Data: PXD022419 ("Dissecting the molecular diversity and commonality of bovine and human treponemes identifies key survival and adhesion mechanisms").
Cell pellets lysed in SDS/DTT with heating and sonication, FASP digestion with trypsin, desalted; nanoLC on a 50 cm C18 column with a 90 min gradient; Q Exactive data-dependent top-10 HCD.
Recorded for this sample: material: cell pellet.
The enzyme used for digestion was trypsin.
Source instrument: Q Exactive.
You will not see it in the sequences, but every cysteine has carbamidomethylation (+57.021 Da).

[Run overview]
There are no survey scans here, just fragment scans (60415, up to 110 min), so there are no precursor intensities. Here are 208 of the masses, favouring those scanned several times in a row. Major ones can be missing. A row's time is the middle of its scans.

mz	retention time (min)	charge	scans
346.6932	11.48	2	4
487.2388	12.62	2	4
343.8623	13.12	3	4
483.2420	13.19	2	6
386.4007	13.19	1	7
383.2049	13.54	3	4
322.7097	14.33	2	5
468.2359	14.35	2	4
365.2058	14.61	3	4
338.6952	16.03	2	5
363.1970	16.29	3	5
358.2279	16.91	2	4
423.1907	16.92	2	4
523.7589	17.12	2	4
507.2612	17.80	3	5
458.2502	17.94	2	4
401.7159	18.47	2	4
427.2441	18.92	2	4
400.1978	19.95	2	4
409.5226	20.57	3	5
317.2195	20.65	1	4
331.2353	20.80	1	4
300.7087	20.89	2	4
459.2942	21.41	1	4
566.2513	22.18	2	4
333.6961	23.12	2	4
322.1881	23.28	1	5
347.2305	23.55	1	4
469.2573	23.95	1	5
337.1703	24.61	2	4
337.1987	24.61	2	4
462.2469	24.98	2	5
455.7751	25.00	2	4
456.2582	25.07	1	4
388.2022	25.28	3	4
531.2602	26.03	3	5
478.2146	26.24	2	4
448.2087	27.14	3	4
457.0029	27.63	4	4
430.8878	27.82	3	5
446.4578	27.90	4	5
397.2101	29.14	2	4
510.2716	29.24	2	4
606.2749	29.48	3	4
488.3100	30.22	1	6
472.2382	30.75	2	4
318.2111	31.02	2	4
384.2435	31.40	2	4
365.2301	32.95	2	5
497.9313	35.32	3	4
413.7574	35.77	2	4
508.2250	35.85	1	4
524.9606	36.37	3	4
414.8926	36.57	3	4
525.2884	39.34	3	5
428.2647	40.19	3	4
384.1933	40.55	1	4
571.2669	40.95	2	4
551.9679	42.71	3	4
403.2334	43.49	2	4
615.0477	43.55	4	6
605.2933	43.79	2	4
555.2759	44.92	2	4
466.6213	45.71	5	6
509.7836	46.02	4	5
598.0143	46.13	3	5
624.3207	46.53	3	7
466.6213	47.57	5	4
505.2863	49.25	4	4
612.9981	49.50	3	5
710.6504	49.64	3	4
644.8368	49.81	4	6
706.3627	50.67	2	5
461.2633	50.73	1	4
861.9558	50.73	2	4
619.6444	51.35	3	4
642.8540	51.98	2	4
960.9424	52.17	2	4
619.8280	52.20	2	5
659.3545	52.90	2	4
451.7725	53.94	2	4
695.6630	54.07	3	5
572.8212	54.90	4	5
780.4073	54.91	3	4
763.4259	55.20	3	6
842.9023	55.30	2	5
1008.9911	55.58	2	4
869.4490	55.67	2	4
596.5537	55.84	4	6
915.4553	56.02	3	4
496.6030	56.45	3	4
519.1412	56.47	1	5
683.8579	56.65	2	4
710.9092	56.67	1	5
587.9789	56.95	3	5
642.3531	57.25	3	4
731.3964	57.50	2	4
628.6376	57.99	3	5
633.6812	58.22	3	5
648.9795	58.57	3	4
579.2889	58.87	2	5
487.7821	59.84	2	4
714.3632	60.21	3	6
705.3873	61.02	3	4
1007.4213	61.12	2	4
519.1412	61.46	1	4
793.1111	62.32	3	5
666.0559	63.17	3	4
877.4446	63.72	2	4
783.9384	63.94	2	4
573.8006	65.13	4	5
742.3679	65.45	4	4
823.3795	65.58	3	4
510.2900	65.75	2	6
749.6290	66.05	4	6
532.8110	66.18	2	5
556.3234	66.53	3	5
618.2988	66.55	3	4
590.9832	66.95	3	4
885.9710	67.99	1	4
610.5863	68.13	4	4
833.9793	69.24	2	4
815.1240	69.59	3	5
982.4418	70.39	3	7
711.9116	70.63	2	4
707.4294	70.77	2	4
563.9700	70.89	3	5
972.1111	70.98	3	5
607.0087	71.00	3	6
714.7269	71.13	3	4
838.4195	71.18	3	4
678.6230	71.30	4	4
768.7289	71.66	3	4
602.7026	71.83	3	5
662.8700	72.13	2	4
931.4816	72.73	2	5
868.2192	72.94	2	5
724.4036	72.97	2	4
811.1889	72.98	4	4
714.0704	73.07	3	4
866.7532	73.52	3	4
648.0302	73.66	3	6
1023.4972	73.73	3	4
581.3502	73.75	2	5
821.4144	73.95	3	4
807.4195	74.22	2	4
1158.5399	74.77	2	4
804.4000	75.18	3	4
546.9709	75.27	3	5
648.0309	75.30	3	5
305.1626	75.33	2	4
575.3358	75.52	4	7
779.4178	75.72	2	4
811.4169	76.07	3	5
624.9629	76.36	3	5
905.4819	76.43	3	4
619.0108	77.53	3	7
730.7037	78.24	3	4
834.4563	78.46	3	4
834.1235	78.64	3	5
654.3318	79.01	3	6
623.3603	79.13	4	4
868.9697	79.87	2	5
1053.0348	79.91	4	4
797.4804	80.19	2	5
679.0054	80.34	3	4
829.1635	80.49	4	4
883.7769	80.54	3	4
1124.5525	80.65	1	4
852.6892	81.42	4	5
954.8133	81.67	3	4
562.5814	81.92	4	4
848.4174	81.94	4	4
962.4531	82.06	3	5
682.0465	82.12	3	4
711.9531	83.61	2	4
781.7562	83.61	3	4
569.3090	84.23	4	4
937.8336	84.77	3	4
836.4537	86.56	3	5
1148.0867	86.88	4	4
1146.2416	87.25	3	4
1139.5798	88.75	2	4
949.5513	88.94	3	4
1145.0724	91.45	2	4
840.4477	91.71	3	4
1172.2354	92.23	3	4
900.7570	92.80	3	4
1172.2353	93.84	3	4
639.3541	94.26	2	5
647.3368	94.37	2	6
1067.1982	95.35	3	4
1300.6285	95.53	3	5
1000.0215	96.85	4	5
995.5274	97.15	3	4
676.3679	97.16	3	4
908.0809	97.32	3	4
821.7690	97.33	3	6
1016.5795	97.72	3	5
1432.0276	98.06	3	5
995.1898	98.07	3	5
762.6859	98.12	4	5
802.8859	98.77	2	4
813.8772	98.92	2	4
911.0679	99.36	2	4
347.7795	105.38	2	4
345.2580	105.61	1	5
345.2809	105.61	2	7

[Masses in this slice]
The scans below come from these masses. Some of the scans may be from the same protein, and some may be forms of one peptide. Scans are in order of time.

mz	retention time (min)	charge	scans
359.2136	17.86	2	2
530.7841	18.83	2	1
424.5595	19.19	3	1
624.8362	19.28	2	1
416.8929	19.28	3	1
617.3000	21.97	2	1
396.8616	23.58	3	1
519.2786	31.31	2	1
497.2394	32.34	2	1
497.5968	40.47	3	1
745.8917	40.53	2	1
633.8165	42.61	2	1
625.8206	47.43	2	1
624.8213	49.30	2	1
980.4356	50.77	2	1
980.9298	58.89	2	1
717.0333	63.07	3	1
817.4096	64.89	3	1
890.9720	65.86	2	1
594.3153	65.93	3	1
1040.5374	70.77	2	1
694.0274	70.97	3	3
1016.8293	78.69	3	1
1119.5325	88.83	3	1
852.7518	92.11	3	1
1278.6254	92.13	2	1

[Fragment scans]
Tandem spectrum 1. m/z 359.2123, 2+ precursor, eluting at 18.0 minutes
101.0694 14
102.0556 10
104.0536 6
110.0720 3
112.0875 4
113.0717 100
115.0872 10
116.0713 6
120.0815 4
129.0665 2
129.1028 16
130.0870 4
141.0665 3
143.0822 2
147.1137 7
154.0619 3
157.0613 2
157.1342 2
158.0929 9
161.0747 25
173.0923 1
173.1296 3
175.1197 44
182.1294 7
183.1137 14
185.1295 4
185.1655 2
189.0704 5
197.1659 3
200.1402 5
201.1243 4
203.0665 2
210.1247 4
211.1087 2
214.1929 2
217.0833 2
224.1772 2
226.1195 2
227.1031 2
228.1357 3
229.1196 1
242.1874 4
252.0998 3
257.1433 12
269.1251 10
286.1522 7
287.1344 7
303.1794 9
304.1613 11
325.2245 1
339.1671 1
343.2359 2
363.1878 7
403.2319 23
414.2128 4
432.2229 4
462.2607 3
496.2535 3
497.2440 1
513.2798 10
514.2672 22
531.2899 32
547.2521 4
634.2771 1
Proposed peptides:
1. AAIVSEK (prob. 90%)
From: Methyl-accepting chemotaxis protein signaling domain protein (TPHV1_310010, A0A0B7H0D0, Treponema phagedenis)
Labelled peaks: 147.1137 is y1; 363.1878 is y3; 462.2607 is y4; 143.0822 is b2; 129.1028 is y1-H2O; 130.0870 is y1-NH3; 115.0872 is a2; 102.0556 is immonium E

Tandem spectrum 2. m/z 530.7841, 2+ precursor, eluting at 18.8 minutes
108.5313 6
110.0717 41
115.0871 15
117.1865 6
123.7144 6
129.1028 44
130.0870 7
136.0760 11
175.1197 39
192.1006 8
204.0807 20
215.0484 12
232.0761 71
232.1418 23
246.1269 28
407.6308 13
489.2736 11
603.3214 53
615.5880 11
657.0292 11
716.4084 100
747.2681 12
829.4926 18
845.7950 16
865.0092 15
Proposed peptides:
1. ACIINKEGR (prob. 99%)
From: Methyl-accepting chemotaxis protein signaling domain protein (TPHV1_310010, A0A0B7H0D0, Treponema phagedenis)
Labelled peaks: 175.1197 is y1; 232.1418 is y2; 603.3214 is y5; 716.4084 is y6; 829.4926 is y7; 232.0761 is b2; 204.0807 is a2

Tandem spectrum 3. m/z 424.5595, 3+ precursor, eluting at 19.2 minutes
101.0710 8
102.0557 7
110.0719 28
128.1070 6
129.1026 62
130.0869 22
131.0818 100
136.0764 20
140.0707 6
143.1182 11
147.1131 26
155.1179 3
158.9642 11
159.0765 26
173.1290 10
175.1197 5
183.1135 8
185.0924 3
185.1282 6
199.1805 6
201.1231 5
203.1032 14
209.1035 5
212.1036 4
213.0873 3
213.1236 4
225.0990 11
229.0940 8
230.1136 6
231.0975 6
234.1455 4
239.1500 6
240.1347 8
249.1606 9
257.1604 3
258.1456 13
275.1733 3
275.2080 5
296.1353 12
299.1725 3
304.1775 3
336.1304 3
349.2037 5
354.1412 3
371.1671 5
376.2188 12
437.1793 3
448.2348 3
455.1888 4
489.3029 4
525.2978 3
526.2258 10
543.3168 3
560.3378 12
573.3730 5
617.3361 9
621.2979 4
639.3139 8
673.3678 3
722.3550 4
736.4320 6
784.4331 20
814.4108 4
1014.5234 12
Proposed peptides:
1. SAVTESHAITQK (prob. 99%)
From: Methyl-accepting chemotaxis protein signaling domain protein (TPHV1_310010, A0A0B7H0D0, Treponema phagedenis)
Labelled peaks: 147.1131 is y1; 275.1733 is y2; 376.2188 is y3; 489.3029 is y4; 560.3378 is y5; 349.2037 is y6^2+; 784.4331 is y7; 1014.5234 is y9; 159.0765 is b2; 258.1456 is b3; 129.1026 is y1-H2O; 130.0869 is y1-NH3; 257.1604 is y2-H2O; 543.3168 is y5-NH3; 448.2348 is y8-H2O^2+; 240.1347 is b3-H2O; 131.0818 is a2; 173.1290 is internal VT-CO; 183.1135 is internal VT-H2O; 185.1282 is internal AI; 201.1231 is internal VT; 203.1032 is internal TE-CO; 209.1035 is internal HA; 212.1036 is internal TQ-H2O; 213.0873 is internal TE-H2O; 225.0990 is internal SH; 230.1136 is internal TQ; 231.0975 is internal TE; 296.1353 is internal SHA; 336.1304 is internal ESH-H2O; 354.1412 is internal ESH; 455.1888 is internal TESH; 101.0710 is immonium Q; 102.0557 is immonium E; 110.0719 is immonium H

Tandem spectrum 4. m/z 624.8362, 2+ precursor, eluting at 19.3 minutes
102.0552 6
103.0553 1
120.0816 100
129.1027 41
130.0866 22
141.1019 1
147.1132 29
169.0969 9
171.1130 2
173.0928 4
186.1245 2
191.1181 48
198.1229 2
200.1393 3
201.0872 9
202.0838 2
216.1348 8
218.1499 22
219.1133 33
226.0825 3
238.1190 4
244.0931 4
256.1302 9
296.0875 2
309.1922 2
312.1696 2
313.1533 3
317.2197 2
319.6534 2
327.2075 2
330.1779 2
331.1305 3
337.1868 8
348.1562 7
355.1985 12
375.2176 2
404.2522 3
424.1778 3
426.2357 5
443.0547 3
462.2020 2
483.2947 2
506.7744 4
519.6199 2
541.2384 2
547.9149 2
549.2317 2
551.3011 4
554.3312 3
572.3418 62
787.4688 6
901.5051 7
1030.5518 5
Proposed peptides:
1. FAENSKPASVAK (prob. 99%)
From: Methyl-accepting chemotaxis protein signaling domain protein (TPHV1_310010, A0A0B7H0D0, Treponema phagedenis)
Labelled peaks: 147.1132 is y1; 218.1499 is y2; 317.2197 is y3; 404.2522 is y4; 572.3418 is y6; 787.4688 is y8; 901.5051 is y9; 1030.5518 is y10; 551.3011 is y11^2+; 219.1133 is b2; 348.1562 is b3; 462.2020 is b4; 549.2317 is b5; 129.1027 is y1-H2O; 130.0866 is y1-NH3; 200.1393 is y2-H2O; 554.3312 is y6-H2O; 506.7744 is y10-H2O^2+; 191.1181 is a2; 141.1019 is internal PA-CO; 169.0969 is internal PA; 171.1130 is internal VA; 173.0928 is internal AE-CO; 198.1229 is internal SK-H2O; 201.0872 is internal AE; 202.0838 is internal NS; 216.1348 is internal SK; 226.0825 is internal EN-H2O; 238.1190 is internal PAS-H2O; 244.0931 is internal EN; 256.1302 is internal PAS; 312.1696 is internal NSK-H2O; 330.1779 is internal NSK; 355.1985 is internal PASV; 426.2357 is internal PASVA; 102.0552 is immonium E; 120.0816 is immonium F

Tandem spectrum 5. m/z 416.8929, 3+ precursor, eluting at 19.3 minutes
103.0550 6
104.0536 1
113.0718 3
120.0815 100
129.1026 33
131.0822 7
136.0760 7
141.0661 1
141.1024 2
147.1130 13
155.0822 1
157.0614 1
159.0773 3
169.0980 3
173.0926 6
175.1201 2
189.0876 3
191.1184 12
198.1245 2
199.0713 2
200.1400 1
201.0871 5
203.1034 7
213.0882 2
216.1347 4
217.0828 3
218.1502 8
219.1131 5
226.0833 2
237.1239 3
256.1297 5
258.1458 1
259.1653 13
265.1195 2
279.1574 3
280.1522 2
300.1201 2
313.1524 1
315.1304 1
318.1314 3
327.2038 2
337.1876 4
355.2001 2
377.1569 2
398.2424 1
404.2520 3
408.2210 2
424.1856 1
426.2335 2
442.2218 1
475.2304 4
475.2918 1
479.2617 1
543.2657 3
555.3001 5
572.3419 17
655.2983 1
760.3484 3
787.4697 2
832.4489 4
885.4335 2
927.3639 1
Same neutral mass as scan 4, in a different charge state and at about the same time. Shared peaks include that scan's b2, y1, y2, y4, y6 and y8.
Proposed peptides:
1. FAENSKPASVAK (prob. 99%)
From: Methyl-accepting chemotaxis protein signaling domain protein (TPHV1_310010, A0A0B7H0D0, Treponema phagedenis)
Labelled peaks: 147.1130 is y1; 218.1502 is y2; 404.2520 is y4; 475.2918 is y5; 572.3419 is y6; 787.4697 is y8; 219.1131 is b2; 129.1026 is y1-H2O; 200.1400 is y2-H2O; 543.2657 is b11-NH3^2+; 191.1184 is a2; 131.0822 is internal AS-CO; 141.0661 is internal AS-H2O; 141.1024 is internal PA-CO; 159.0773 is internal AS; 169.0980 is internal PA; 173.0926 is internal AE-CO; 198.1245 is internal SK-H2O; 201.0871 is internal AE; 216.1347 is internal SK; 256.1297 is internal PAS; 258.1458 is internal ASV; 315.1304 is internal AEN; 355.2001 is internal PASV; 426.2335 is internal PASVA; 120.0815 is immonium F

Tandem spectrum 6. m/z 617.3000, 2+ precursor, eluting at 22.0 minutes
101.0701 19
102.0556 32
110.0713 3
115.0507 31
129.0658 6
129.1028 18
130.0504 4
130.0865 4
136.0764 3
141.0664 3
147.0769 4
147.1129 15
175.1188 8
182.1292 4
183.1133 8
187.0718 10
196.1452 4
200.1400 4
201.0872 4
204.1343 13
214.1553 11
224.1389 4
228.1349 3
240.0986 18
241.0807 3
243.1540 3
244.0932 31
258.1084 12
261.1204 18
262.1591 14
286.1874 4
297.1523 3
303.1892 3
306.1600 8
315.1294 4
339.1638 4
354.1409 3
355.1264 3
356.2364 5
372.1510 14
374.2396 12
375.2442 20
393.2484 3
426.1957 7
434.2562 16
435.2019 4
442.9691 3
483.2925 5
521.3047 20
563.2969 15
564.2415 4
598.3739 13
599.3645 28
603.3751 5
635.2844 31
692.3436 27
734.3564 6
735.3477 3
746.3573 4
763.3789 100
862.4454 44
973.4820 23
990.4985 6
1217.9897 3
Proposed peptides:
1. GGEQVAEEMRK (prob. 99%)
From: Methyl-accepting chemotaxis protein signaling domain protein (TPHV1_310010, A0A0B7H0D0, Treponema phagedenis)
Labelled peaks: 147.1129 is y1; 434.2562 is y3; 563.2969 is y4; 692.3436 is y5; 763.3789 is y6; 862.4454 is y7; 990.4985 is y8; 115.0507 is b2; 244.0932 is b3; 372.1510 is b4; 129.1028 is y1-H2O; 130.0865 is y1-NH3; 286.1874 is y2-NH3; 746.3573 is y6-NH3; 973.4820 is y8-NH3; 354.1409 is b4-H2O; 355.1264 is b4-NH3; 187.0718 is internal GE; 200.1400 is internal QV-CO; 201.0872 is internal AE; 228.1349 is internal QV; 240.0986 is internal EQ-H2O; 258.1084 is internal EQ; 315.1294 is internal GEQ; 101.0701 is immonium Q; 102.0556 is immonium E

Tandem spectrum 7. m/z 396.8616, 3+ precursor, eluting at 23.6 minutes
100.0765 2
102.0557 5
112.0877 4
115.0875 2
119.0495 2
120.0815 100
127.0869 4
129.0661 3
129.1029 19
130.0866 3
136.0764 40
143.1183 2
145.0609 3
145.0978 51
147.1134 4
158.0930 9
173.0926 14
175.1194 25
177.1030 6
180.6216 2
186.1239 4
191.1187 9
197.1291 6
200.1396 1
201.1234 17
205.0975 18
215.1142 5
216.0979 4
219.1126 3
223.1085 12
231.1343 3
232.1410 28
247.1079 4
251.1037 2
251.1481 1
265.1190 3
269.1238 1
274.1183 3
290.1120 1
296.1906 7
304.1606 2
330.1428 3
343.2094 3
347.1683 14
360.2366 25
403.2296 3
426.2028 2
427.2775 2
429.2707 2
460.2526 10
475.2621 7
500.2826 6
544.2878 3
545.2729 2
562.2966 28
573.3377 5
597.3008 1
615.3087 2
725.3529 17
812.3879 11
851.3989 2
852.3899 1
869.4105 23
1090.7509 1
Proposed peptides:
1. TAFGSYSDGKR (prob. 98%)
From: Methyl-accepting chemotaxis protein signaling domain protein (TPHV1_310010, A0A0B7H0D0, Treponema phagedenis)
Labelled peaks: 175.1194 is y1; 360.2366 is y3; 180.6216 is y3^2+; 475.2621 is y4; 562.2966 is y5; 725.3529 is y6; 812.3879 is y7; 869.4105 is y8; 173.0926 is b2; 158.0930 is y1-NH3; 343.2094 is y3-NH3; 544.2878 is y5-H2O; 545.2729 is y5-NH3; 851.3989 is y8-H2O; 852.3899 is y8-NH3; 426.2028 is y8-H2O^2+; 145.0978 is a2; 145.0609 is internal GS; 177.1030 is internal FG-CO; 186.1239 is internal GK; 191.1187 is internal AF-CO; 205.0975 is internal FG; 219.1126 is internal AF; 223.1085 is internal SY-CO; 251.1037 is internal SY; 112.0877 is immonium R-NH3; 120.0815 is immonium F; 136.0764 is immonium Y
Another precursor seems to contribute: AKNTAEIIDGR, charge 3, m/z 396.55; its peaks: 200.1396 is b2; 232.1410 is y2; 347.1683 is y3; 460.2526 is y4; 573.3377 is y5; 615.3087 is b6

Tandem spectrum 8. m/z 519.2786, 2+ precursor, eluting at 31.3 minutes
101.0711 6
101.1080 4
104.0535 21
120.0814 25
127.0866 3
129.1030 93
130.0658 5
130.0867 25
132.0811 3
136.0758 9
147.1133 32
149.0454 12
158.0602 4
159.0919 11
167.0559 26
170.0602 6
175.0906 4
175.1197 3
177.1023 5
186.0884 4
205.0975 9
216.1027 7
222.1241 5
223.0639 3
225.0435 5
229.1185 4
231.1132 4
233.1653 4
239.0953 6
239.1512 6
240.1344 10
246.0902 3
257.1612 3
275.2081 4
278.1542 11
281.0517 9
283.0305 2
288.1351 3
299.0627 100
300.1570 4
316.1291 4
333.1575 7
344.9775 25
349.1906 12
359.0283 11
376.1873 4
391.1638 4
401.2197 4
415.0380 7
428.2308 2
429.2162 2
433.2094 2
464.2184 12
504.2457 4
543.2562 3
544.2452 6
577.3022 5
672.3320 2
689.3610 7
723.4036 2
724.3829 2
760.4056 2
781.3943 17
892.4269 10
Proposed peptides:
1. KQGFIDAMK (prob. 99%)
From: Methyl-accepting chemotaxis protein signaling domain protein (TPHV1_310010, A0A0B7H0D0, Treponema phagedenis)
Labelled peaks: 147.1133 is y1; 278.1542 is y2; 349.1906 is y3; 464.2184 is y4; 577.3022 is y5; 781.3943 is y7; 257.1612 is b2; 689.3610 is b6; 760.4056 is b7; 129.1030 is y1-H2O; 130.0867 is y1-NH3; 892.4269 is y8-NH3; 239.1512 is b2-H2O; 240.1344 is b2-NH3; 222.1241 is b4-H2O^2+; 672.3320 is b6-NH3; 101.1080 is a1; 300.1570 is internal IDA; 333.1575 is internal QGF; 376.1873 is internal FID; 433.2094 is internal GFID; 101.0711 is immonium Q; 104.0535 is immonium M; 120.0814 is immonium F

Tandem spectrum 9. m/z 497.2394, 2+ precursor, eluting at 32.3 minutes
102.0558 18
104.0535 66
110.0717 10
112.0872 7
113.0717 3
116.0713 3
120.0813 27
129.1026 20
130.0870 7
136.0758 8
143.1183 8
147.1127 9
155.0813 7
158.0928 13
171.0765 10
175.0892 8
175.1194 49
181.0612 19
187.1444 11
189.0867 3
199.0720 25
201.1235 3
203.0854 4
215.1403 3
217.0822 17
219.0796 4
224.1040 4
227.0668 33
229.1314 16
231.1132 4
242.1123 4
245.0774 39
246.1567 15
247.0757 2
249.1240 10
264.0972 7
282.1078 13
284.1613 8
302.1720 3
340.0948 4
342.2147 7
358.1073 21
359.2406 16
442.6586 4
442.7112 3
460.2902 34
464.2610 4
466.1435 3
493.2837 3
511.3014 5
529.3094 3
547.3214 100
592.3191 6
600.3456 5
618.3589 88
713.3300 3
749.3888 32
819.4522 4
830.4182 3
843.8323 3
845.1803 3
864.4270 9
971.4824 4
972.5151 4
Proposed peptides:
1. EDMASTLAR (prob. 99%)
From: Methyl-accepting chemotaxis protein signaling domain protein (TPHV1_310010, A0A0B7H0D0, Treponema phagedenis)
Labelled peaks: 175.1194 is y1; 246.1567 is y2; 359.2406 is y3; 460.2902 is y4; 547.3214 is y5; 618.3589 is y6; 864.4270 is y8; 245.0774 is b2; 158.0928 is y1-NH3; 229.1314 is y2-NH3; 342.2147 is y3-NH3; 529.3094 is y5-H2O; 600.3456 is y6-H2O; 227.0668 is b2-H2O; 358.1073 is b3-H2O; 102.0558 is a1; 217.0822 is a2; 171.0765 is internal ST-H2O; 175.0892 is internal MA-CO; 187.1444 is internal TL-CO; 189.0867 is internal ST; 203.0854 is internal MA; 215.1403 is internal TL; 219.0796 is internal DM-CO; 247.0757 is internal DM; 284.1613 is internal STL-H2O; 302.1720 is internal STL; 104.0535 is immonium M; 112.0872 is immonium R-NH3

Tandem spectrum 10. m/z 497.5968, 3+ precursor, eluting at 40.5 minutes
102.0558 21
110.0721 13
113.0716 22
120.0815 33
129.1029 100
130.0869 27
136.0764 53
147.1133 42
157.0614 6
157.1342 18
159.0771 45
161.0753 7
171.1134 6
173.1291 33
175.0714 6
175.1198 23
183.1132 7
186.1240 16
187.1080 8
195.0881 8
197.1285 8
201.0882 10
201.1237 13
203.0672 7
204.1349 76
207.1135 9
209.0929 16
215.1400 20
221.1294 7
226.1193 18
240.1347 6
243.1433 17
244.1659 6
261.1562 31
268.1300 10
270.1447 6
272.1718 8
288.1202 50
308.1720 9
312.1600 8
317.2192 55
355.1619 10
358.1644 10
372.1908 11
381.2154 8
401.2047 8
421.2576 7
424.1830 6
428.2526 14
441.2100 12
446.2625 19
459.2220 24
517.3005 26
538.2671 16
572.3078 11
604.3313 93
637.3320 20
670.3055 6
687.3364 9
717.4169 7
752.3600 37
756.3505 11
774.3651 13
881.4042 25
Proposed peptides:
1. NKESIDSLSAELGK (prob. 99%)
From: Methyl-accepting chemotaxis protein signaling domain protein (TPHV1_310010, A0A0B7H0D0, Treponema phagedenis)
Labelled peaks: 147.1133 is y1; 204.1349 is y2; 317.2192 is y3; 446.2625 is y4; 517.3005 is y5; 604.3313 is y6; 717.4169 is y7; 243.1433 is b2; 372.1908 is b3; 459.2220 is b4; 572.3078 is b5; 687.3364 is b6; 774.3651 is b7; 129.1029 is y1-H2O; 130.0869 is y1-NH3; 186.1240 is y2-H2O; 187.1080 is y2-NH3; 428.2526 is y4-H2O; 226.1193 is b2-NH3; 113.0716 is b2-H2O^2+; 355.1619 is b3-NH3; 441.2100 is b4-H2O; 670.3055 is b6-NH3; 756.3505 is b7-H2O; 159.0771 is internal SA; 171.1134 is internal LG; 173.1291 is internal SI-CO; 175.0714 is internal DS-CO; 183.1132 is internal SI-H2O; 201.0882 is internal AE; 201.1237 is internal SI; 203.0672 is internal DS; 288.1202 is internal SAE; 401.2047 is internal LSAE; 102.0558 is immonium E

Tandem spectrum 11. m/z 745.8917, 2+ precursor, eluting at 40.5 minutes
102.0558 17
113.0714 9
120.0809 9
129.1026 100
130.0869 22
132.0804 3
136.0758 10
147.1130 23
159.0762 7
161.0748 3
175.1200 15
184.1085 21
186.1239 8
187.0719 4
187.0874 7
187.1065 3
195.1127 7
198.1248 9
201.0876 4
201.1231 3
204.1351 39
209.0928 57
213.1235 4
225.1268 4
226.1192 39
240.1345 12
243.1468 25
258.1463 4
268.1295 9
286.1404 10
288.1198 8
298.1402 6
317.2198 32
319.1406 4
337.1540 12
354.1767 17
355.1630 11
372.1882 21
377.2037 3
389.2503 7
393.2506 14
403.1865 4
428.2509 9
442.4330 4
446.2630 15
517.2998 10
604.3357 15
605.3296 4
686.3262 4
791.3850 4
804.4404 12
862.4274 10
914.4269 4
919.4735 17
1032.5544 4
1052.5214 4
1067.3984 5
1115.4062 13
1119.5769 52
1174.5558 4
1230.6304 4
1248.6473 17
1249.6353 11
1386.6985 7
Same neutral mass as scan 10, in a different charge state and at about the same time. Recurring here: that scan's b2, b3, y1, y2, y3, y4, y5 and y6.
Proposed peptides:
1. NKESIDSLSAELGK (prob. 99%)
From: Methyl-accepting chemotaxis protein signaling domain protein (TPHV1_310010, A0A0B7H0D0, Treponema phagedenis)
Labelled peaks: 147.1130 is y1; 204.1351 is y2; 317.2198 is y3; 446.2630 is y4; 517.2998 is y5; 604.3357 is y6; 804.4404 is y8; 919.4735 is y9; 1032.5544 is y10; 1119.5769 is y11; 1248.6473 is y12; 243.1468 is b2; 372.1882 is b3; 1174.5558 is b11; 129.1026 is y1-H2O; 130.0869 is y1-NH3; 186.1239 is y2-H2O; 187.1065 is y2-NH3; 428.2509 is y4-H2O; 1230.6304 is y12-H2O; 226.1192 is b2-NH3; 354.1767 is b3-H2O; 355.1630 is b3-NH3; 159.0762 is internal SA; 201.0876 is internal AE; 201.1231 is internal SI; 240.1345 is internal KE-H2O; 258.1463 is internal KE; 288.1198 is internal SAE; 403.1865 is internal SIDS; 102.0558 is immonium E

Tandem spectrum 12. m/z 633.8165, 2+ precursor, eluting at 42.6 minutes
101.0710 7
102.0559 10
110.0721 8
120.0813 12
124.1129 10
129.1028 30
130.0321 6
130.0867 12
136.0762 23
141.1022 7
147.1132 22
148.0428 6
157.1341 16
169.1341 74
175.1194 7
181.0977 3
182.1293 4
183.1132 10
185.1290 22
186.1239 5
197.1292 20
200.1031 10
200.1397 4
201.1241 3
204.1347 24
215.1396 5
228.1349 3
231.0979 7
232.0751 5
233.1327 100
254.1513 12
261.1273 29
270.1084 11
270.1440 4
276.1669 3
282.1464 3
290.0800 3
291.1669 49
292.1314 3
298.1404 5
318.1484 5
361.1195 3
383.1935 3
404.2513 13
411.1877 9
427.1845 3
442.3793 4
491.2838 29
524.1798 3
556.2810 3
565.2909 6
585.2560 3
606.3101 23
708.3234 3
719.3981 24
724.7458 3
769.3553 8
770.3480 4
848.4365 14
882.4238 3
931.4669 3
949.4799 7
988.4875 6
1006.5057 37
Proposed peptides:
1. M(ox)LGTEIDSLSGK (prob. 99%)
From: Methyl-accepting chemotaxis protein signaling domain protein (TPHV1_310010, A0A0B7H0D0, Treponema phagedenis)
Labelled peaks: 147.1132 is y1; 204.1347 is y2; 291.1669 is y3; 404.2513 is y4; 491.2838 is y5; 606.3101 is y6; 719.3981 is y7; 848.4365 is y8; 949.4799 is y9; 1006.5057 is y10; 261.1273 is b2; 318.1484 is b3; 129.1028 is y1-H2O; 130.0867 is y1-NH3; 186.1239 is y2-H2O; 931.4669 is y9-H2O; 988.4875 is y10-H2O; 197.1292 is b2-CH4SO; 254.1513 is b3-CH4SO; 233.1327 is a2; 183.1132 is internal SL-H2O; 201.1241 is internal SL; 231.0979 is internal TE; 102.0559 is immonium E

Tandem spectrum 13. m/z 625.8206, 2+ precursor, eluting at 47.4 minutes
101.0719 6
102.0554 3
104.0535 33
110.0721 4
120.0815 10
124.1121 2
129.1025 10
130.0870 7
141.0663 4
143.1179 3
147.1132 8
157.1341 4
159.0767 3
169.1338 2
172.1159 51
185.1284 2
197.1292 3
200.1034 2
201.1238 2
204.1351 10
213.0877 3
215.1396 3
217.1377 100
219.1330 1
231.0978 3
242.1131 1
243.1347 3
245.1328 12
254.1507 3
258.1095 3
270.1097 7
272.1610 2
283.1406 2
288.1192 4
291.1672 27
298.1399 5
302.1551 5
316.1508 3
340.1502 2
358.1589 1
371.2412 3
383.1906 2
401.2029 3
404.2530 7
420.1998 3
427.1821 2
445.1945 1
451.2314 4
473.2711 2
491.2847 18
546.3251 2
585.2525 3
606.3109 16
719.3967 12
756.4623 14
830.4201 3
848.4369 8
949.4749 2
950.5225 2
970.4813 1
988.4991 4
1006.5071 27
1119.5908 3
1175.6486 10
Compared with scan 12, this peptide measures about 15.99 Da lighter. Shared peaks include that scan's y2, y3, y4, y5, y6, y7, y8 and y10. Shifted by that mass: that scan's b2 to 245.1328, b3 to 302.1551.
Proposed peptides:
1. MLGTEIDSLSGK (prob. 99%)
From: Methyl-accepting chemotaxis protein signaling domain protein (TPHV1_310010, A0A0B7H0D0, Treponema phagedenis)
Labelled peaks: 147.1132 is y1; 204.1351 is y2; 291.1672 is y3; 404.2530 is y4; 491.2847 is y5; 606.3109 is y6; 719.3967 is y7; 848.4369 is y8; 1006.5071 is y10; 1119.5908 is y11; 245.1328 is b2; 302.1551 is b3; 129.1025 is y1-H2O; 130.0870 is y1-NH3; 473.2711 is y5-H2O; 830.4201 is y8-H2O; 988.4991 is y10-H2O; 217.1377 is a2; 141.0663 is internal GT-H2O; 159.0767 is internal GT; 201.1238 is internal SL; 213.0877 is internal TE-H2O; 215.1396 is internal EI-CO; 231.0978 is internal TE; 243.1347 is internal EI; 254.1507 is internal LGT-H2O; 270.1097 is internal GTE-H2O; 272.1610 is internal LGT; 288.1192 is internal GTE; 298.1399 is internal IDS-H2O; 316.1508 is internal IDS; 340.1502 is internal EID-H2O; 358.1589 is internal EID; 401.2029 is internal LGTE; 445.1945 is internal EIDS; 102.0554 is immonium E; 104.0535 is immonium M

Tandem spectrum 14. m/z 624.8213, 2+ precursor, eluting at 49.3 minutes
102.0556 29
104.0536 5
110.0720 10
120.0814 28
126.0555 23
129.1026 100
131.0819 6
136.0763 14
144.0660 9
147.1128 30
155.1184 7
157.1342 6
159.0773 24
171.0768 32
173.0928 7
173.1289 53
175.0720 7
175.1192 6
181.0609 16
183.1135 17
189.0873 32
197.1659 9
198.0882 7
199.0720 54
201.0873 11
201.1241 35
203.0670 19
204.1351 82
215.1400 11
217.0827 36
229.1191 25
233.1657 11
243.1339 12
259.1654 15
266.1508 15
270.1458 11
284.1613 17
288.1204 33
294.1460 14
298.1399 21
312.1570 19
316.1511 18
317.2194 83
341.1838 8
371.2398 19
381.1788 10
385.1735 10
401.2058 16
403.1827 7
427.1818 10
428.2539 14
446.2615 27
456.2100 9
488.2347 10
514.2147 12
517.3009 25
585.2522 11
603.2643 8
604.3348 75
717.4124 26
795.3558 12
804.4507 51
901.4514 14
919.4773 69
Relative to scan 10, the neutral mass is about 242.14 Da lighter. Shared peaks include scan 10's y1, y2, y3, y4, y5, y6 and y7. Shifted by that mass: that scan's b4 to 217.0827 (b2 here).
Proposed peptides:
1. ESIDSLSAELGK (prob. 99%)
From: Methyl-accepting chemotaxis protein signaling domain protein (TPHV1_310010, A0A0B7H0D0, Treponema phagedenis)
Labelled peaks: 147.1128 is y1; 204.1351 is y2; 317.2194 is y3; 446.2615 is y4; 517.3009 is y5; 604.3348 is y6; 717.4124 is y7; 804.4507 is y8; 919.4773 is y9; 217.0827 is b2; 129.1026 is y1-H2O; 428.2539 is y4-H2O; 199.0720 is b2-H2O; 312.1570 is b3-H2O; 427.1818 is b4-H2O; 514.2147 is b5-H2O; 102.0556 is a1; 189.0873 is a2; 131.0819 is internal SA-CO; 159.0773 is internal SA; 173.0928 is internal AE-CO; 173.1289 is internal SI-CO; 175.0720 is internal DS-CO; 183.1135 is internal SI-H2O; 201.0873 is internal AE; 201.1241 is internal SI; 203.0670 is internal DS; 215.1400 is internal EL-CO; 229.1191 is internal ID; 243.1339 is internal EL; 288.1204 is internal SAE; 298.1399 is internal SID-H2O; 316.1511 is internal SID; 401.2058 is internal LSAE; 403.1827 is internal SIDS

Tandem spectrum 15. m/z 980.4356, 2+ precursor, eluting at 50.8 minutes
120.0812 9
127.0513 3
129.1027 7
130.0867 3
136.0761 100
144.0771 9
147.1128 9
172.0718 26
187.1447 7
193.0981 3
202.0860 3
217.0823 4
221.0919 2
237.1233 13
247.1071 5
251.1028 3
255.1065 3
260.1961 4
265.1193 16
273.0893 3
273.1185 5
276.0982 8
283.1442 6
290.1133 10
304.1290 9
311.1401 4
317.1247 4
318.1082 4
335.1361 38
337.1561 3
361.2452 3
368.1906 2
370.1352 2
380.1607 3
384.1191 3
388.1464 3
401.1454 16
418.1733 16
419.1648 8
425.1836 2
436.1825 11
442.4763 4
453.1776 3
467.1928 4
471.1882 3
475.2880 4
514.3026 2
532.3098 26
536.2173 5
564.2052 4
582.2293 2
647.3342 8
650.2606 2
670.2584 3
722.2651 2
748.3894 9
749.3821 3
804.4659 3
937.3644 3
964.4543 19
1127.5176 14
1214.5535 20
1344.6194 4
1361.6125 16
Proposed peptides:
1. NGYTYFSYSETDGNTIK (prob. 99%)
From: Methyl-accepting chemotaxis protein signaling domain protein (TPHV1_310010, A0A0B7H0D0, Treponema phagedenis)
Labelled peaks: 147.1128 is y1; 260.1961 is y2; 361.2452 is y3; 475.2880 is y4; 532.3098 is y5; 647.3342 is y6; 748.3894 is y7; 964.4543 is y9; 1127.5176 is y10; 1214.5535 is y11; 1361.6125 is y12; 172.0718 is b2; 335.1361 is b3; 436.1825 is b4; 129.1027 is y1-H2O; 130.0867 is y1-NH3; 514.3026 is y5-H2O; 317.1247 is b3-H2O; 318.1082 is b3-NH3; 418.1733 is b4-H2O; 144.0771 is a2; 193.0981 is internal GY-CO; 217.0823 is internal SE; 221.0919 is internal GY; 237.1233 is internal YT-CO; 247.1071 is internal YT-H2O; 251.1028 is internal SY; 255.1065 is internal GNT-H2O; 265.1193 is internal YT; 273.1185 is internal GNT; 283.1442 is internal YF-CO; 311.1401 is internal YF; 388.1464 is internal TDGN; 120.0812 is immonium F; 136.0761 is immonium Y

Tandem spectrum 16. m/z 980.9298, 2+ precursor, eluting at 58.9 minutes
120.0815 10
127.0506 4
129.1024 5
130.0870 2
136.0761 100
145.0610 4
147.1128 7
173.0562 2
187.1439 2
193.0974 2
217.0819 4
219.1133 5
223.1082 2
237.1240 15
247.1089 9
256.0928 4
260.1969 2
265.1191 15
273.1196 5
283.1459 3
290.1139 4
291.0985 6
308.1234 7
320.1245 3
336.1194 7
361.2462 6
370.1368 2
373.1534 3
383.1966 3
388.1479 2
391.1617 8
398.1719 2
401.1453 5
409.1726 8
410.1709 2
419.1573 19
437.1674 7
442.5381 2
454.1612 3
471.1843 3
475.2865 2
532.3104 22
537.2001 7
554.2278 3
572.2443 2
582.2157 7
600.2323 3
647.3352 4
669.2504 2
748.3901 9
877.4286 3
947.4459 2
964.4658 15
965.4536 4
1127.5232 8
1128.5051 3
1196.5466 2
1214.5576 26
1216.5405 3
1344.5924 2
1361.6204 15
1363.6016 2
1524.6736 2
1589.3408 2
Relative to scan 15, the neutral mass is about 0.99 Da heavier. Shared peaks include scan 15's y4, y5, y6, y7, y9, y10, y11 and y12. Moved by the same mass: scan 15's b2 to 173.0562, b3 to 336.1194, b4 to 437.1674.
Proposed peptides:
1. N(deam)GYTYFSYSETDGNTIK (prob. 98%)
From: Methyl-accepting chemotaxis protein signaling domain protein (TPHV1_310010, A0A0B7H0D0, Treponema phagedenis)
Labelled peaks: 147.1128 is y1; 260.1969 is y2; 361.2462 is y3; 475.2865 is y4; 532.3104 is y5; 647.3352 is y6; 748.3901 is y7; 877.4286 is y8; 964.4658 is y9; 1127.5232 is y10; 1214.5576 is y11; 1361.6204 is y12; 1524.6736 is y13; 173.0562 is b2; 336.1194 is b3; 437.1674 is b4; 600.2323 is b5; 129.1024 is y1-H2O; 130.0870 is y1-NH3; 1196.5466 is y11-H2O; 1344.5924 is y12-NH3; 419.1573 is b4-H2O; 582.2157 is b5-H2O; 145.0610 is a2; 308.1234 is a3; 409.1726 is a4; 217.0819 is internal SE; 237.1240 is internal YT-CO; 247.1089 is internal YT-H2O; 265.1191 is internal YT; 273.1196 is internal GNT; 388.1479 is internal TDGN; 398.1719 is internal YFS; 120.0815 is immonium F; 136.0761 is immonium Y

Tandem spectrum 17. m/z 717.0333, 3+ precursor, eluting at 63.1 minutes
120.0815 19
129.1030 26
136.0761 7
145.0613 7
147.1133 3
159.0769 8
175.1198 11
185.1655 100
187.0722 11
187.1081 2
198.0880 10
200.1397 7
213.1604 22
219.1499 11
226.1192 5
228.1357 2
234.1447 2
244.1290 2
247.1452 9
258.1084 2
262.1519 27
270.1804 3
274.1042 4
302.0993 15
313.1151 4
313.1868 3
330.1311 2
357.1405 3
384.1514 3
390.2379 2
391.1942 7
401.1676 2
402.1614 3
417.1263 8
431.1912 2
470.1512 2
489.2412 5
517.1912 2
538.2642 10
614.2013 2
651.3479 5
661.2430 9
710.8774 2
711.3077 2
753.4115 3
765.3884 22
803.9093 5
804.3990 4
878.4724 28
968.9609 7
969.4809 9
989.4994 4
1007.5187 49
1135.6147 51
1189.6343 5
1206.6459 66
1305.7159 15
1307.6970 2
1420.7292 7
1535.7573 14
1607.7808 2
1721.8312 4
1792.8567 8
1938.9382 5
Proposed peptides:
1. IVGSADADDVAKEINLFESR (prob. 99%)
From: Methyl-accepting chemotaxis protein signaling domain protein (TPHV1_310010, A0A0B7H0D0, Treponema phagedenis)
Labelled peaks: 175.1198 is y1; 262.1519 is y2; 391.1942 is y3; 538.2642 is y4; 651.3479 is y5; 765.3884 is y6; 878.4724 is y7; 1007.5187 is y8; 1135.6147 is y9; 1206.6459 is y10; 1305.7159 is y11; 1420.7292 is y12; 710.8774 is y12^2+; 1535.7573 is y13; 803.9093 is y14^2+; 1721.8312 is y15; 1792.8567 is y16; 968.9609 is y18^2+; 213.1604 is b2; 270.1804 is b3; 989.4994 is y8-H2O; 1189.6343 is y10-NH3; 185.1655 is a2; 145.0613 is internal GS; 159.0769 is internal SA; 187.0722 is internal AD; 200.1397 is internal AK; 226.1192 is internal VGS-H2O; 228.1357 is internal IN; 244.1290 is internal VGS; 258.1084 is internal ADA; 274.1042 is internal SAD; 302.0993 is internal DAD; 330.1311 is internal DDV; 401.1676 is internal ADDV; 417.1263 is internal DADD; 120.0815 is immonium F

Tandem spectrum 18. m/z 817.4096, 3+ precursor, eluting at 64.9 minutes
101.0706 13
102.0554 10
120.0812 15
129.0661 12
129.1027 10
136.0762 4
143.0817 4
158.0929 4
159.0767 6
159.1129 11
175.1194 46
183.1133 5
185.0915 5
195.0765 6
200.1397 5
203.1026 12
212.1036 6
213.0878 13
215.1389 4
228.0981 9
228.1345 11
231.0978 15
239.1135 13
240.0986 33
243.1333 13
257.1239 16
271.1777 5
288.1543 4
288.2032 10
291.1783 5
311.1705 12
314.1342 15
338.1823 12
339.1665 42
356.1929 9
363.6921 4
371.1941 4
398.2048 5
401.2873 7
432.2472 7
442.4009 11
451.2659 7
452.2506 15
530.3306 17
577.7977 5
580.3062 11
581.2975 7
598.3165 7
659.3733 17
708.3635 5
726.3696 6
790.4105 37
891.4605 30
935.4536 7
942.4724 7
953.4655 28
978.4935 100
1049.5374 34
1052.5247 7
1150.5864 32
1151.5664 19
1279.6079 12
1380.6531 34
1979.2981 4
Proposed peptides:
1. QQVLEQSASVTETASTMEEIIR (prob. 99%)
From: Methyl-accepting chemotaxis protein signaling domain protein (TPHV1_310010, A0A0B7H0D0, Treponema phagedenis)
Labelled peaks: 175.1194 is y1; 288.2032 is y2; 401.2873 is y3; 530.3306 is y4; 659.3733 is y5; 790.4105 is y6; 891.4605 is y7; 978.4935 is y8; 1049.5374 is y9; 1150.5864 is y10; 1279.6079 is y11; 1380.6531 is y12; 257.1239 is b2; 356.1929 is b3; 598.3165 is b5; 726.3696 is b6; 158.0929 is y1-NH3; 271.1777 is y2-NH3; 239.1135 is b2-H2O; 240.0986 is b2-NH3; 338.1823 is b3-H2O; 339.1665 is b3-NH3; 451.2659 is b4-H2O; 452.2506 is b4-NH3; 580.3062 is b5-H2O; 581.2975 is b5-NH3; 708.3635 is b6-H2O; 953.4655 is b9-H2O; 1052.5247 is b10-H2O; 101.0706 is a1; 159.0767 is internal SA; 200.1397 is internal QV-CO; 203.1026 is internal TE-CO; 213.0878 is internal TE-H2O; 215.1389 is internal LE-CO; 228.1345 is internal QV; 231.0978 is internal TE; 243.1333 is internal LE; 288.1543 is internal SVT; 371.1941 is internal LEQ; 102.0554 is immonium E

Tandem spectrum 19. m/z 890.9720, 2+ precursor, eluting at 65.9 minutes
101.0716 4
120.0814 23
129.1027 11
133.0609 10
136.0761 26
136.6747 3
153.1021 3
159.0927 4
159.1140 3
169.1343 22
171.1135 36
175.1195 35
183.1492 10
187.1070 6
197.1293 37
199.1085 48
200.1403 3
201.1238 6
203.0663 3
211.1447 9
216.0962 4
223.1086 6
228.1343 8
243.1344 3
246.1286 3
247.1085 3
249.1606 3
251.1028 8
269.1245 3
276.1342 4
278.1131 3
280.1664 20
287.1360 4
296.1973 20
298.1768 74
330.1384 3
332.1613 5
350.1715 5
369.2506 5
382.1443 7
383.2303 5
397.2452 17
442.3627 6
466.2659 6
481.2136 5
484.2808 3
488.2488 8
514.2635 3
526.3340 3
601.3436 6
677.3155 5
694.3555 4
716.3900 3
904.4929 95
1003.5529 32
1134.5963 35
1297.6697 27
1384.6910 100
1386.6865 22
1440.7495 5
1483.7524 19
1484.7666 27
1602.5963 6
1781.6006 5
Proposed peptides:
1. TPVVSYMVPIYNIER (prob. 99%)
From: Methyl-accepting chemotaxis protein signaling domain protein (TPHV1_310010, A0A0B7H0D0, Treponema phagedenis)
Labelled peaks: 175.1195 is y1; 694.3555 is y5; 904.4929 is y7; 1003.5529 is y8; 1134.5963 is y9; 1297.6697 is y10; 1384.6910 is y11; 1483.7524 is y12; 199.1085 is b2; 298.1768 is b3; 397.2452 is b4; 484.2808 is b5; 287.1360 is y2-NH3; 514.2635 is y4-NH3; 677.3155 is y5-NH3; 280.1664 is b3-H2O; 466.2659 is b5-H2O; 171.1135 is a2; 369.2506 is a4; 159.1140 is internal VS-CO; 169.1343 is internal PV-CO; 183.1492 is internal PI-CO; 187.1070 is internal VS; 197.1293 is internal PV; 200.1403 is internal NI-CO; 211.1447 is internal PI; 223.1086 is internal SY-CO; 228.1343 is internal NI; 243.1344 is internal IE; 251.1028 is internal SY; 278.1131 is internal YN; 296.1973 is internal PVV; 332.1613 is internal VSY-H2O; 350.1715 is internal VSY; 382.1443 is internal SYM; 383.2303 is internal PVVS; 481.2136 is internal VSYM; 488.2488 is internal PIYN; 136.0761 is immonium Y; 1484.7666 is y12 13C

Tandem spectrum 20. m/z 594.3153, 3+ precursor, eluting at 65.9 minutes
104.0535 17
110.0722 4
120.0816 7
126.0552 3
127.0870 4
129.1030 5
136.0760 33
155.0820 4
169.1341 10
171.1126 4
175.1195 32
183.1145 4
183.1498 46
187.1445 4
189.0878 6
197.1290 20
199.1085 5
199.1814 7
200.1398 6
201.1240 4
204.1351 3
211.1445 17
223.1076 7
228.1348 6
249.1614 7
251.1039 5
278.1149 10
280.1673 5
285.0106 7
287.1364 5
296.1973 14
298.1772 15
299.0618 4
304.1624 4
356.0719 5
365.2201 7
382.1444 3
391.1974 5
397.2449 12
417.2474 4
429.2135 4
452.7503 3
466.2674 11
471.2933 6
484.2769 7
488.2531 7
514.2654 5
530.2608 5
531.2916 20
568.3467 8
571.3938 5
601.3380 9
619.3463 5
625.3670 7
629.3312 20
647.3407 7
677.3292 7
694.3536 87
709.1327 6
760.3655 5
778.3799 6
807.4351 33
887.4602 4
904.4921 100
Same neutral mass as scan 19, in a different charge state and at about the same time. The peaks in common include scan 19's b2, b3, b4, b5, y1, y5 and y7.
Proposed peptides:
1. TPVVSYMVPIYNIER (prob. 99%)
From: Methyl-accepting chemotaxis protein signaling domain protein (TPHV1_310010, A0A0B7H0D0, Treponema phagedenis)
Labelled peaks: 175.1195 is y1; 304.1624 is y2; 417.2474 is y3; 531.2916 is y4; 694.3536 is y5; 807.4351 is y6; 904.4921 is y7; 452.7503 is y7^2+; 199.1085 is b2; 298.1772 is b3; 397.2449 is b4; 484.2769 is b5; 647.3407 is b6; 778.3799 is b7; 287.1364 is y2-NH3; 514.2654 is y4-NH3; 677.3292 is y5-NH3; 887.4602 is y7-NH3; 280.1673 is b3-H2O; 466.2674 is b5-H2O; 629.3312 is b6-H2O; 760.3655 is b7-H2O; 171.1126 is a2; 619.3463 is a6; 169.1341 is internal PV-CO; 183.1498 is internal PI-CO; 197.1290 is internal PV; 200.1398 is internal NI-CO; 211.1445 is internal PI; 223.1076 is internal SY-CO; 228.1348 is internal NI; 251.1039 is internal SY; 278.1149 is internal YN; 296.1973 is internal PVV; 382.1444 is internal SYM; 391.1974 is internal IYN; 488.2531 is internal PIYN; 601.3380 is internal PIYNI; 104.0535 is immonium M; 136.0760 is immonium Y

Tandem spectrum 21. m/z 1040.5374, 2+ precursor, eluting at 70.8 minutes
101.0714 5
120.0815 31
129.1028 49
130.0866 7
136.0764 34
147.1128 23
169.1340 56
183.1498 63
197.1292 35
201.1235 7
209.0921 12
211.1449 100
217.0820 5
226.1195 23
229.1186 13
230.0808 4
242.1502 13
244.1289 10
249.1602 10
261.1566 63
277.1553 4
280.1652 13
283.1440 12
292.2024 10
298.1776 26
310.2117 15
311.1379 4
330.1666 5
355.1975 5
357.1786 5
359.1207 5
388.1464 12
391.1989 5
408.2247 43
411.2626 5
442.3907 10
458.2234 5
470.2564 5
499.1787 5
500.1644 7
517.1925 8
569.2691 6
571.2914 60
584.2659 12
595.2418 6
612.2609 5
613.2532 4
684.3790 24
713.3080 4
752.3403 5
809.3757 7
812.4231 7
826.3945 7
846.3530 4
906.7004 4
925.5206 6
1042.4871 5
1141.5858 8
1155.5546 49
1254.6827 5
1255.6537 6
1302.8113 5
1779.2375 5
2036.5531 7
Proposed peptides:
1. LPVTGNDELTDLQLYFNK (prob. 99%)
From: Methyl-accepting chemotaxis protein signaling domain protein (TPHV1_310010, A0A0B7H0D0, Treponema phagedenis)
Labelled peaks: 147.1128 is y1; 261.1566 is y2; 408.2247 is y3; 571.2914 is y4; 684.3790 is y5; 812.4231 is y6; 925.5206 is y7; 1141.5858 is y9; 1254.6827 is y10; 211.1449 is b2; 310.2117 is b3; 411.2626 is b4; 826.3945 is b8; 1155.5546 is b11; 129.1028 is y1-H2O; 130.0866 is y1-NH3; 244.1289 is y2-NH3; 391.1989 is y3-NH3; 292.2024 is b3-H2O; 809.3757 is b8-NH3; 183.1498 is a2; 169.1340 is internal PV-CO; 197.1292 is internal PV; 201.1235 is internal VT; 217.0820 is internal TD; 229.1186 is internal DL; 242.1502 is internal LQ; 249.1602 is internal LY-CO; 277.1553 is internal LY; 280.1652 is internal PVT-H2O; 283.1440 is internal YF-CO; 298.1776 is internal PVT; 311.1379 is internal YF; 330.1666 is internal LTD; 355.1975 is internal PVTG; 357.1786 is internal DLQ; 359.1207 is internal NDE; 388.1464 is internal TGND; 458.2234 is internal TDLQ; 584.2659 is internal PVTGND; 101.0714 is immonium Q; 120.0815 is immonium F; 136.0764 is immonium Y

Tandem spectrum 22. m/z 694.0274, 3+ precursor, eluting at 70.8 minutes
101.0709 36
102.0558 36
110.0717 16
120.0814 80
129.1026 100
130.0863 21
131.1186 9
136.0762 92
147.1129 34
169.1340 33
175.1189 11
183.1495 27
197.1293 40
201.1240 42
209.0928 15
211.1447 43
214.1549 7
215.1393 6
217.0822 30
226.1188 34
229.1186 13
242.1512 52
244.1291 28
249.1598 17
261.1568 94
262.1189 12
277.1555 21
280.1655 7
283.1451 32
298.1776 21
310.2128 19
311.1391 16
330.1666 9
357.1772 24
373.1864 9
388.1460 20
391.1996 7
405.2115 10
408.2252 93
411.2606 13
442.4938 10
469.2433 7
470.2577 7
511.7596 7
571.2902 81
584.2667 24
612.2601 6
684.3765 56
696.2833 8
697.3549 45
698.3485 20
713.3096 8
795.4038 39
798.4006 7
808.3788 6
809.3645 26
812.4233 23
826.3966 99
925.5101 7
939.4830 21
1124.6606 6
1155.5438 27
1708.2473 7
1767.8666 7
Same neutral mass as scan 21, at another charge and at about the same time. Recurring here: scan 21's b11, y1, y2, y3, y4, y5, y6 and y7.
Proposed peptides:
1. LPVTGNDELTDLQLYFNK (prob. 98%)
From: Methyl-accepting chemotaxis protein signaling domain protein (TPHV1_310010, A0A0B7H0D0, Treponema phagedenis)
Labelled peaks: 147.1129 is y1; 261.1568 is y2; 408.2252 is y3; 571.2902 is y4; 684.3765 is y5; 812.4233 is y6; 925.5101 is y7; 211.1447 is b2; 310.2128 is b3; 411.2606 is b4; 697.3549 is b7; 826.3966 is b8; 939.4830 is b9; 1155.5438 is b11; 129.1026 is y1-H2O; 130.0863 is y1-NH3; 244.1291 is y2-NH3; 391.1996 is y3-NH3; 795.4038 is y6-NH3; 808.3788 is b8-H2O; 809.3645 is b8-NH3; 183.1495 is a2; 798.4006 is a8; 169.1340 is internal PV-CO; 197.1293 is internal PV; 201.1240 is internal VT; 214.1549 is internal LQ-CO; 215.1393 is internal LT; 217.0822 is internal TD; 229.1186 is internal DL; 242.1512 is internal LQ; 249.1598 is internal LY-CO; 262.1189 is internal FN; 277.1555 is internal LY; 280.1655 is internal PVT-H2O; 283.1451 is internal YF-CO; 298.1776 is internal PVT; 311.1391 is internal YF; 330.1666 is internal LTD; 357.1772 is internal DLQ; 388.1460 is internal TGND; 405.2115 is internal QLY; 469.2433 is internal PVTGN; 584.2667 is internal PVTGND; 101.0709 is immonium Q; 102.0558 is immonium E; 120.0814 is immonium F; 136.0762 is immonium Y

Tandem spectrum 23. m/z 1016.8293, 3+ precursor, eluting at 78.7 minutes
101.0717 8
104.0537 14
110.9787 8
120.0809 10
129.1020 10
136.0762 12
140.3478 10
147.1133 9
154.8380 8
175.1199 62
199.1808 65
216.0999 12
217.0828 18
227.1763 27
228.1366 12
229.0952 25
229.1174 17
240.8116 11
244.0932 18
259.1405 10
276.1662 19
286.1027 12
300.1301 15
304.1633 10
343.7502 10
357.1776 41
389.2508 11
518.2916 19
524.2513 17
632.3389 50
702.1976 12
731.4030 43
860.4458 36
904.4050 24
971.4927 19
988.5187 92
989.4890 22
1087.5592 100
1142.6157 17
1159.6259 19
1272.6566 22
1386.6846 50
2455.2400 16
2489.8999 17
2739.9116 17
Proposed peptides:
1. IITDSMNEMASGAVQ(deam)INNAVQEVNEITR (prob. 75%)
2. IITDSMNEMASGAVQINNAVQEVNEITR as its M+1 isotope (prob. 10%)
3. other (prob. 15%)
From: Methyl-accepting chemotaxis protein signaling domain protein (TPHV1_310010, A0A0B7H0D0, Treponema phagedenis)
Labelled peaks for the first candidate: 175.1199 is y1; 276.1662 is y2; 389.2508 is y3; 518.2916 is y4; 632.3389 is y5; 731.4030 is y6; 860.4458 is y7; 988.5187 is y8; 1087.5592 is y9; 1272.6566 is y11; 1386.6846 is y12; 227.1763 is b2; 904.4050 is b8; 259.1405 is y2-NH3; 971.4927 is y8-NH3; 199.1808 is a2; 217.0828 is internal TD; 229.1174 is internal VQ(deam); 244.0932 is internal NE; 300.1301 is internal NNA; 357.1776 is internal Q(deam)IN; 101.0717 is immonium Q; 104.0537 is immonium M

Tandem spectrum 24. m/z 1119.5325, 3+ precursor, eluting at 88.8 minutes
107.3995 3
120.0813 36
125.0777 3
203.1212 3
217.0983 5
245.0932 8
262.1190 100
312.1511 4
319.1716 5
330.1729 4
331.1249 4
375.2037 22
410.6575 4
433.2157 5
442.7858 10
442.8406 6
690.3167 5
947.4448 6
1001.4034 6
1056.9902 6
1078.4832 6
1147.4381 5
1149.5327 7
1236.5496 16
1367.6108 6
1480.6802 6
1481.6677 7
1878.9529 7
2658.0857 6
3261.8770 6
Proposed peptides:
1. FNIISELSNEVNNTSDVLMSAMKEQENGSR (prob. 90%)
From: Methyl-accepting chemotaxis protein signaling domain protein (TPHV1_310010, A0A0B7H0D0, Treponema phagedenis)
Labelled peaks: 319.1716 is y3; 433.2157 is y4; 690.3167 is y6; 947.4448 is y8; 1078.4832 is y9; 1149.5327 is y10; 1236.5496 is y11; 1367.6108 is y12; 1480.6802 is y13; 262.1190 is b2; 375.2037 is b3; 245.0932 is b2-NH3; 331.1249 is internal SNE; 120.0813 is immonium F

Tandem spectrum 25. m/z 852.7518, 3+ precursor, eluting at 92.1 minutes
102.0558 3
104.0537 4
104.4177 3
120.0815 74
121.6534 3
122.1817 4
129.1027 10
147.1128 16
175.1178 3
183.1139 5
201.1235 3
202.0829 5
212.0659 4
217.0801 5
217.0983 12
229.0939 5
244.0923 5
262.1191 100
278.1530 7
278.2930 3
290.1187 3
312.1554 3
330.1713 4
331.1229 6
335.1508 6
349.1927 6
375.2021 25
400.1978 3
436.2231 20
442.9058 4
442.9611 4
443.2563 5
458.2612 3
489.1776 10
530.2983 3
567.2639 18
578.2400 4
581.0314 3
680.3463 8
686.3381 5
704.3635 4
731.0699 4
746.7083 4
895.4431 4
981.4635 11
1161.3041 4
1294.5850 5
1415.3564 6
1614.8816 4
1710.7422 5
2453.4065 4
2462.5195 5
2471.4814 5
Relative to scan 24, this peptide measures about 800.34 Da lighter. Shared peaks include that scan's b2 and b3. Moved by the same mass: scan 24's y10 to 349.1927 (y3 here), y12 to 567.2639 (y5 here), y13 to 680.3463 (y6 here).
Proposed peptides:
1. FNIISELSNEVNNTSDVLMSAMK (prob. 90%)
From: Methyl-accepting chemotaxis protein signaling domain protein (TPHV1_310010, A0A0B7H0D0, Treponema phagedenis)
Labelled peaks: 147.1128 is y1; 278.1530 is y2; 349.1927 is y3; 436.2231 is y4; 567.2639 is y5; 680.3463 is y6; 262.1191 is b2; 375.2021 is b3; 704.3635 is b6; 129.1027 is y1-H2O; 183.1139 is internal IS-H2O; 201.1235 is internal IS; 202.0829 is internal SN; 217.0801 is internal SE; 229.0939 is internal NN; 244.0923 is internal NE; 290.1187 is internal MSA; 331.1229 is internal SNE; 102.0558 is immonium E; 104.0537 is immonium M; 120.0815 is immonium F

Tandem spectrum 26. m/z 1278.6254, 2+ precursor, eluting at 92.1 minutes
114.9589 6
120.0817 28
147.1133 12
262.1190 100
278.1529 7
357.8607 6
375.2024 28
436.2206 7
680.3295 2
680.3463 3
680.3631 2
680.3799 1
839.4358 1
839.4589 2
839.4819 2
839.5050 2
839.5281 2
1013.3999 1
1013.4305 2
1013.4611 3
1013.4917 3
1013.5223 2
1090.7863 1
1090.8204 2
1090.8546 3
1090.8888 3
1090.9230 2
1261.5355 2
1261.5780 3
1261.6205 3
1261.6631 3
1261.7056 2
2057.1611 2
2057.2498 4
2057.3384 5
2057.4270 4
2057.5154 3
Same neutral mass as scan 25, in a different charge state and at about the same time. Recurring here: scan 25's b2, b3, y1, y2, y4 and y6.
Proposed peptides:
1. FNIISELSNEVNNTSDVLMSAMK (prob. 90%)
From: Methyl-accepting chemotaxis protein signaling domain protein (TPHV1_310010, A0A0B7H0D0, Treponema phagedenis)
Labelled peaks: 147.1133 is y1; 278.1529 is y2; 436.2206 is y4; 680.3463 is y6; 262.1190 is b2; 375.2024 is b3; 120.0817 is immonium F

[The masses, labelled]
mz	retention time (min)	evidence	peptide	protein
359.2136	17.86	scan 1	AAIVSEK	Methyl-accepting chemotaxis protein signaling domain protein (A0A0B7H0D0)
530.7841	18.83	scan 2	ACIINKEGR	Methyl-accepting chemotaxis protein signaling domain protein (A0A0B7H0D0)
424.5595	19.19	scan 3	SAVTESHAITQK	Methyl-accepting chemotaxis protein signaling domain protein (A0A0B7H0D0)
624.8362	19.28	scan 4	FAENSKPASVAK	Methyl-accepting chemotaxis protein signaling domain protein (A0A0B7H0D0)
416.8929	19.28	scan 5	FAENSKPASVAK	Methyl-accepting chemotaxis protein signaling domain protein (A0A0B7H0D0)
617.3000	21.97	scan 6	GGEQVAEEMRK	Methyl-accepting chemotaxis protein signaling domain protein (A0A0B7H0D0)
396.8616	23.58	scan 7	TAFGSYSDGKR	Methyl-accepting chemotaxis protein signaling domain protein (A0A0B7H0D0)
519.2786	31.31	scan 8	KQGFIDAMK	Methyl-accepting chemotaxis protein signaling domain protein (A0A0B7H0D0)
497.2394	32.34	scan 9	EDMASTLAR	Methyl-accepting chemotaxis protein signaling domain protein (A0A0B7H0D0)
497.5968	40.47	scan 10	NKESIDSLSAELGK	Methyl-accepting chemotaxis protein signaling domain protein (A0A0B7H0D0)
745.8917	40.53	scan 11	NKESIDSLSAELGK	Methyl-accepting chemotaxis protein signaling domain protein (A0A0B7H0D0)
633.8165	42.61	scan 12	M(ox)LGTEIDSLSGK	Methyl-accepting chemotaxis protein signaling domain protein (A0A0B7H0D0)
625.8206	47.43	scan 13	MLGTEIDSLSGK	Methyl-accepting chemotaxis protein signaling domain protein (A0A0B7H0D0)
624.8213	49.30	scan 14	ESIDSLSAELGK	Methyl-accepting chemotaxis protein signaling domain protein (A0A0B7H0D0)
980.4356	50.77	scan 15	NGYTYFSYSETDGNTIK	Methyl-accepting chemotaxis protein signaling domain protein (A0A0B7H0D0)
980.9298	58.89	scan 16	N(deam)GYTYFSYSETDGNTIK	Methyl-accepting chemotaxis protein signaling domain protein (A0A0B7H0D0)
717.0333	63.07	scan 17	IVGSADADDVAKEINLFESR	Methyl-accepting chemotaxis protein signaling domain protein (A0A0B7H0D0)
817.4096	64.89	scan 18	QQVLEQSASVTETASTMEEIIR	Methyl-accepting chemotaxis protein signaling domain protein (A0A0B7H0D0)
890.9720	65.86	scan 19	TPVVSYMVPIYNIER	Methyl-accepting chemotaxis protein signaling domain protein (A0A0B7H0D0)
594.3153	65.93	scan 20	TPVVSYMVPIYNIER	Methyl-accepting chemotaxis protein signaling domain protein (A0A0B7H0D0)
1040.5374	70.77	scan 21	LPVTGNDELTDLQLYFNK	Methyl-accepting chemotaxis protein signaling domain protein (A0A0B7H0D0)
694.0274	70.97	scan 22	LPVTGNDELTDLQLYFNK	Methyl-accepting chemotaxis protein signaling domain protein (A0A0B7H0D0)
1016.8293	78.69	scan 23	IITDSMNEMASGAVQ(deam)INNAVQEVNEITR (uncertain)	Methyl-accepting chemotaxis protein signaling domain protein (A0A0B7H0D0)
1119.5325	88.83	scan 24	FNIISELSNEVNNTSDVLMSAMKEQENGSR	Methyl-accepting chemotaxis protein signaling domain protein (A0A0B7H0D0)
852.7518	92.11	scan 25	FNIISELSNEVNNTSDVLMSAMK	Methyl-accepting chemotaxis protein signaling domain protein (A0A0B7H0D0)
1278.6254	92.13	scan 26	FNIISELSNEVNNTSDVLMSAMK	Methyl-accepting chemotaxis protein signaling domain protein (A0A0B7H0D0)

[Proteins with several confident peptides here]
- Scans 1, 2, 3, 4, 5, 6, 7, 8, 9, 10, 11, 12, 13, 14, 15, 16, 17, 18, 19, 20, 21, 22, 23, 24, 25 and 26: 19 peptides of Methyl-accepting chemotaxis protein signaling domain protein (TPHV1_310010, A0A0B7H0D0, Treponema phagedenis). These scans cover residues 46-54, 100-137, 153-167, 198-226, 248-258, 341-358, 407-428, 484-495, 565-613, 639-649, 656-683 and 685-698 of its 701 residues.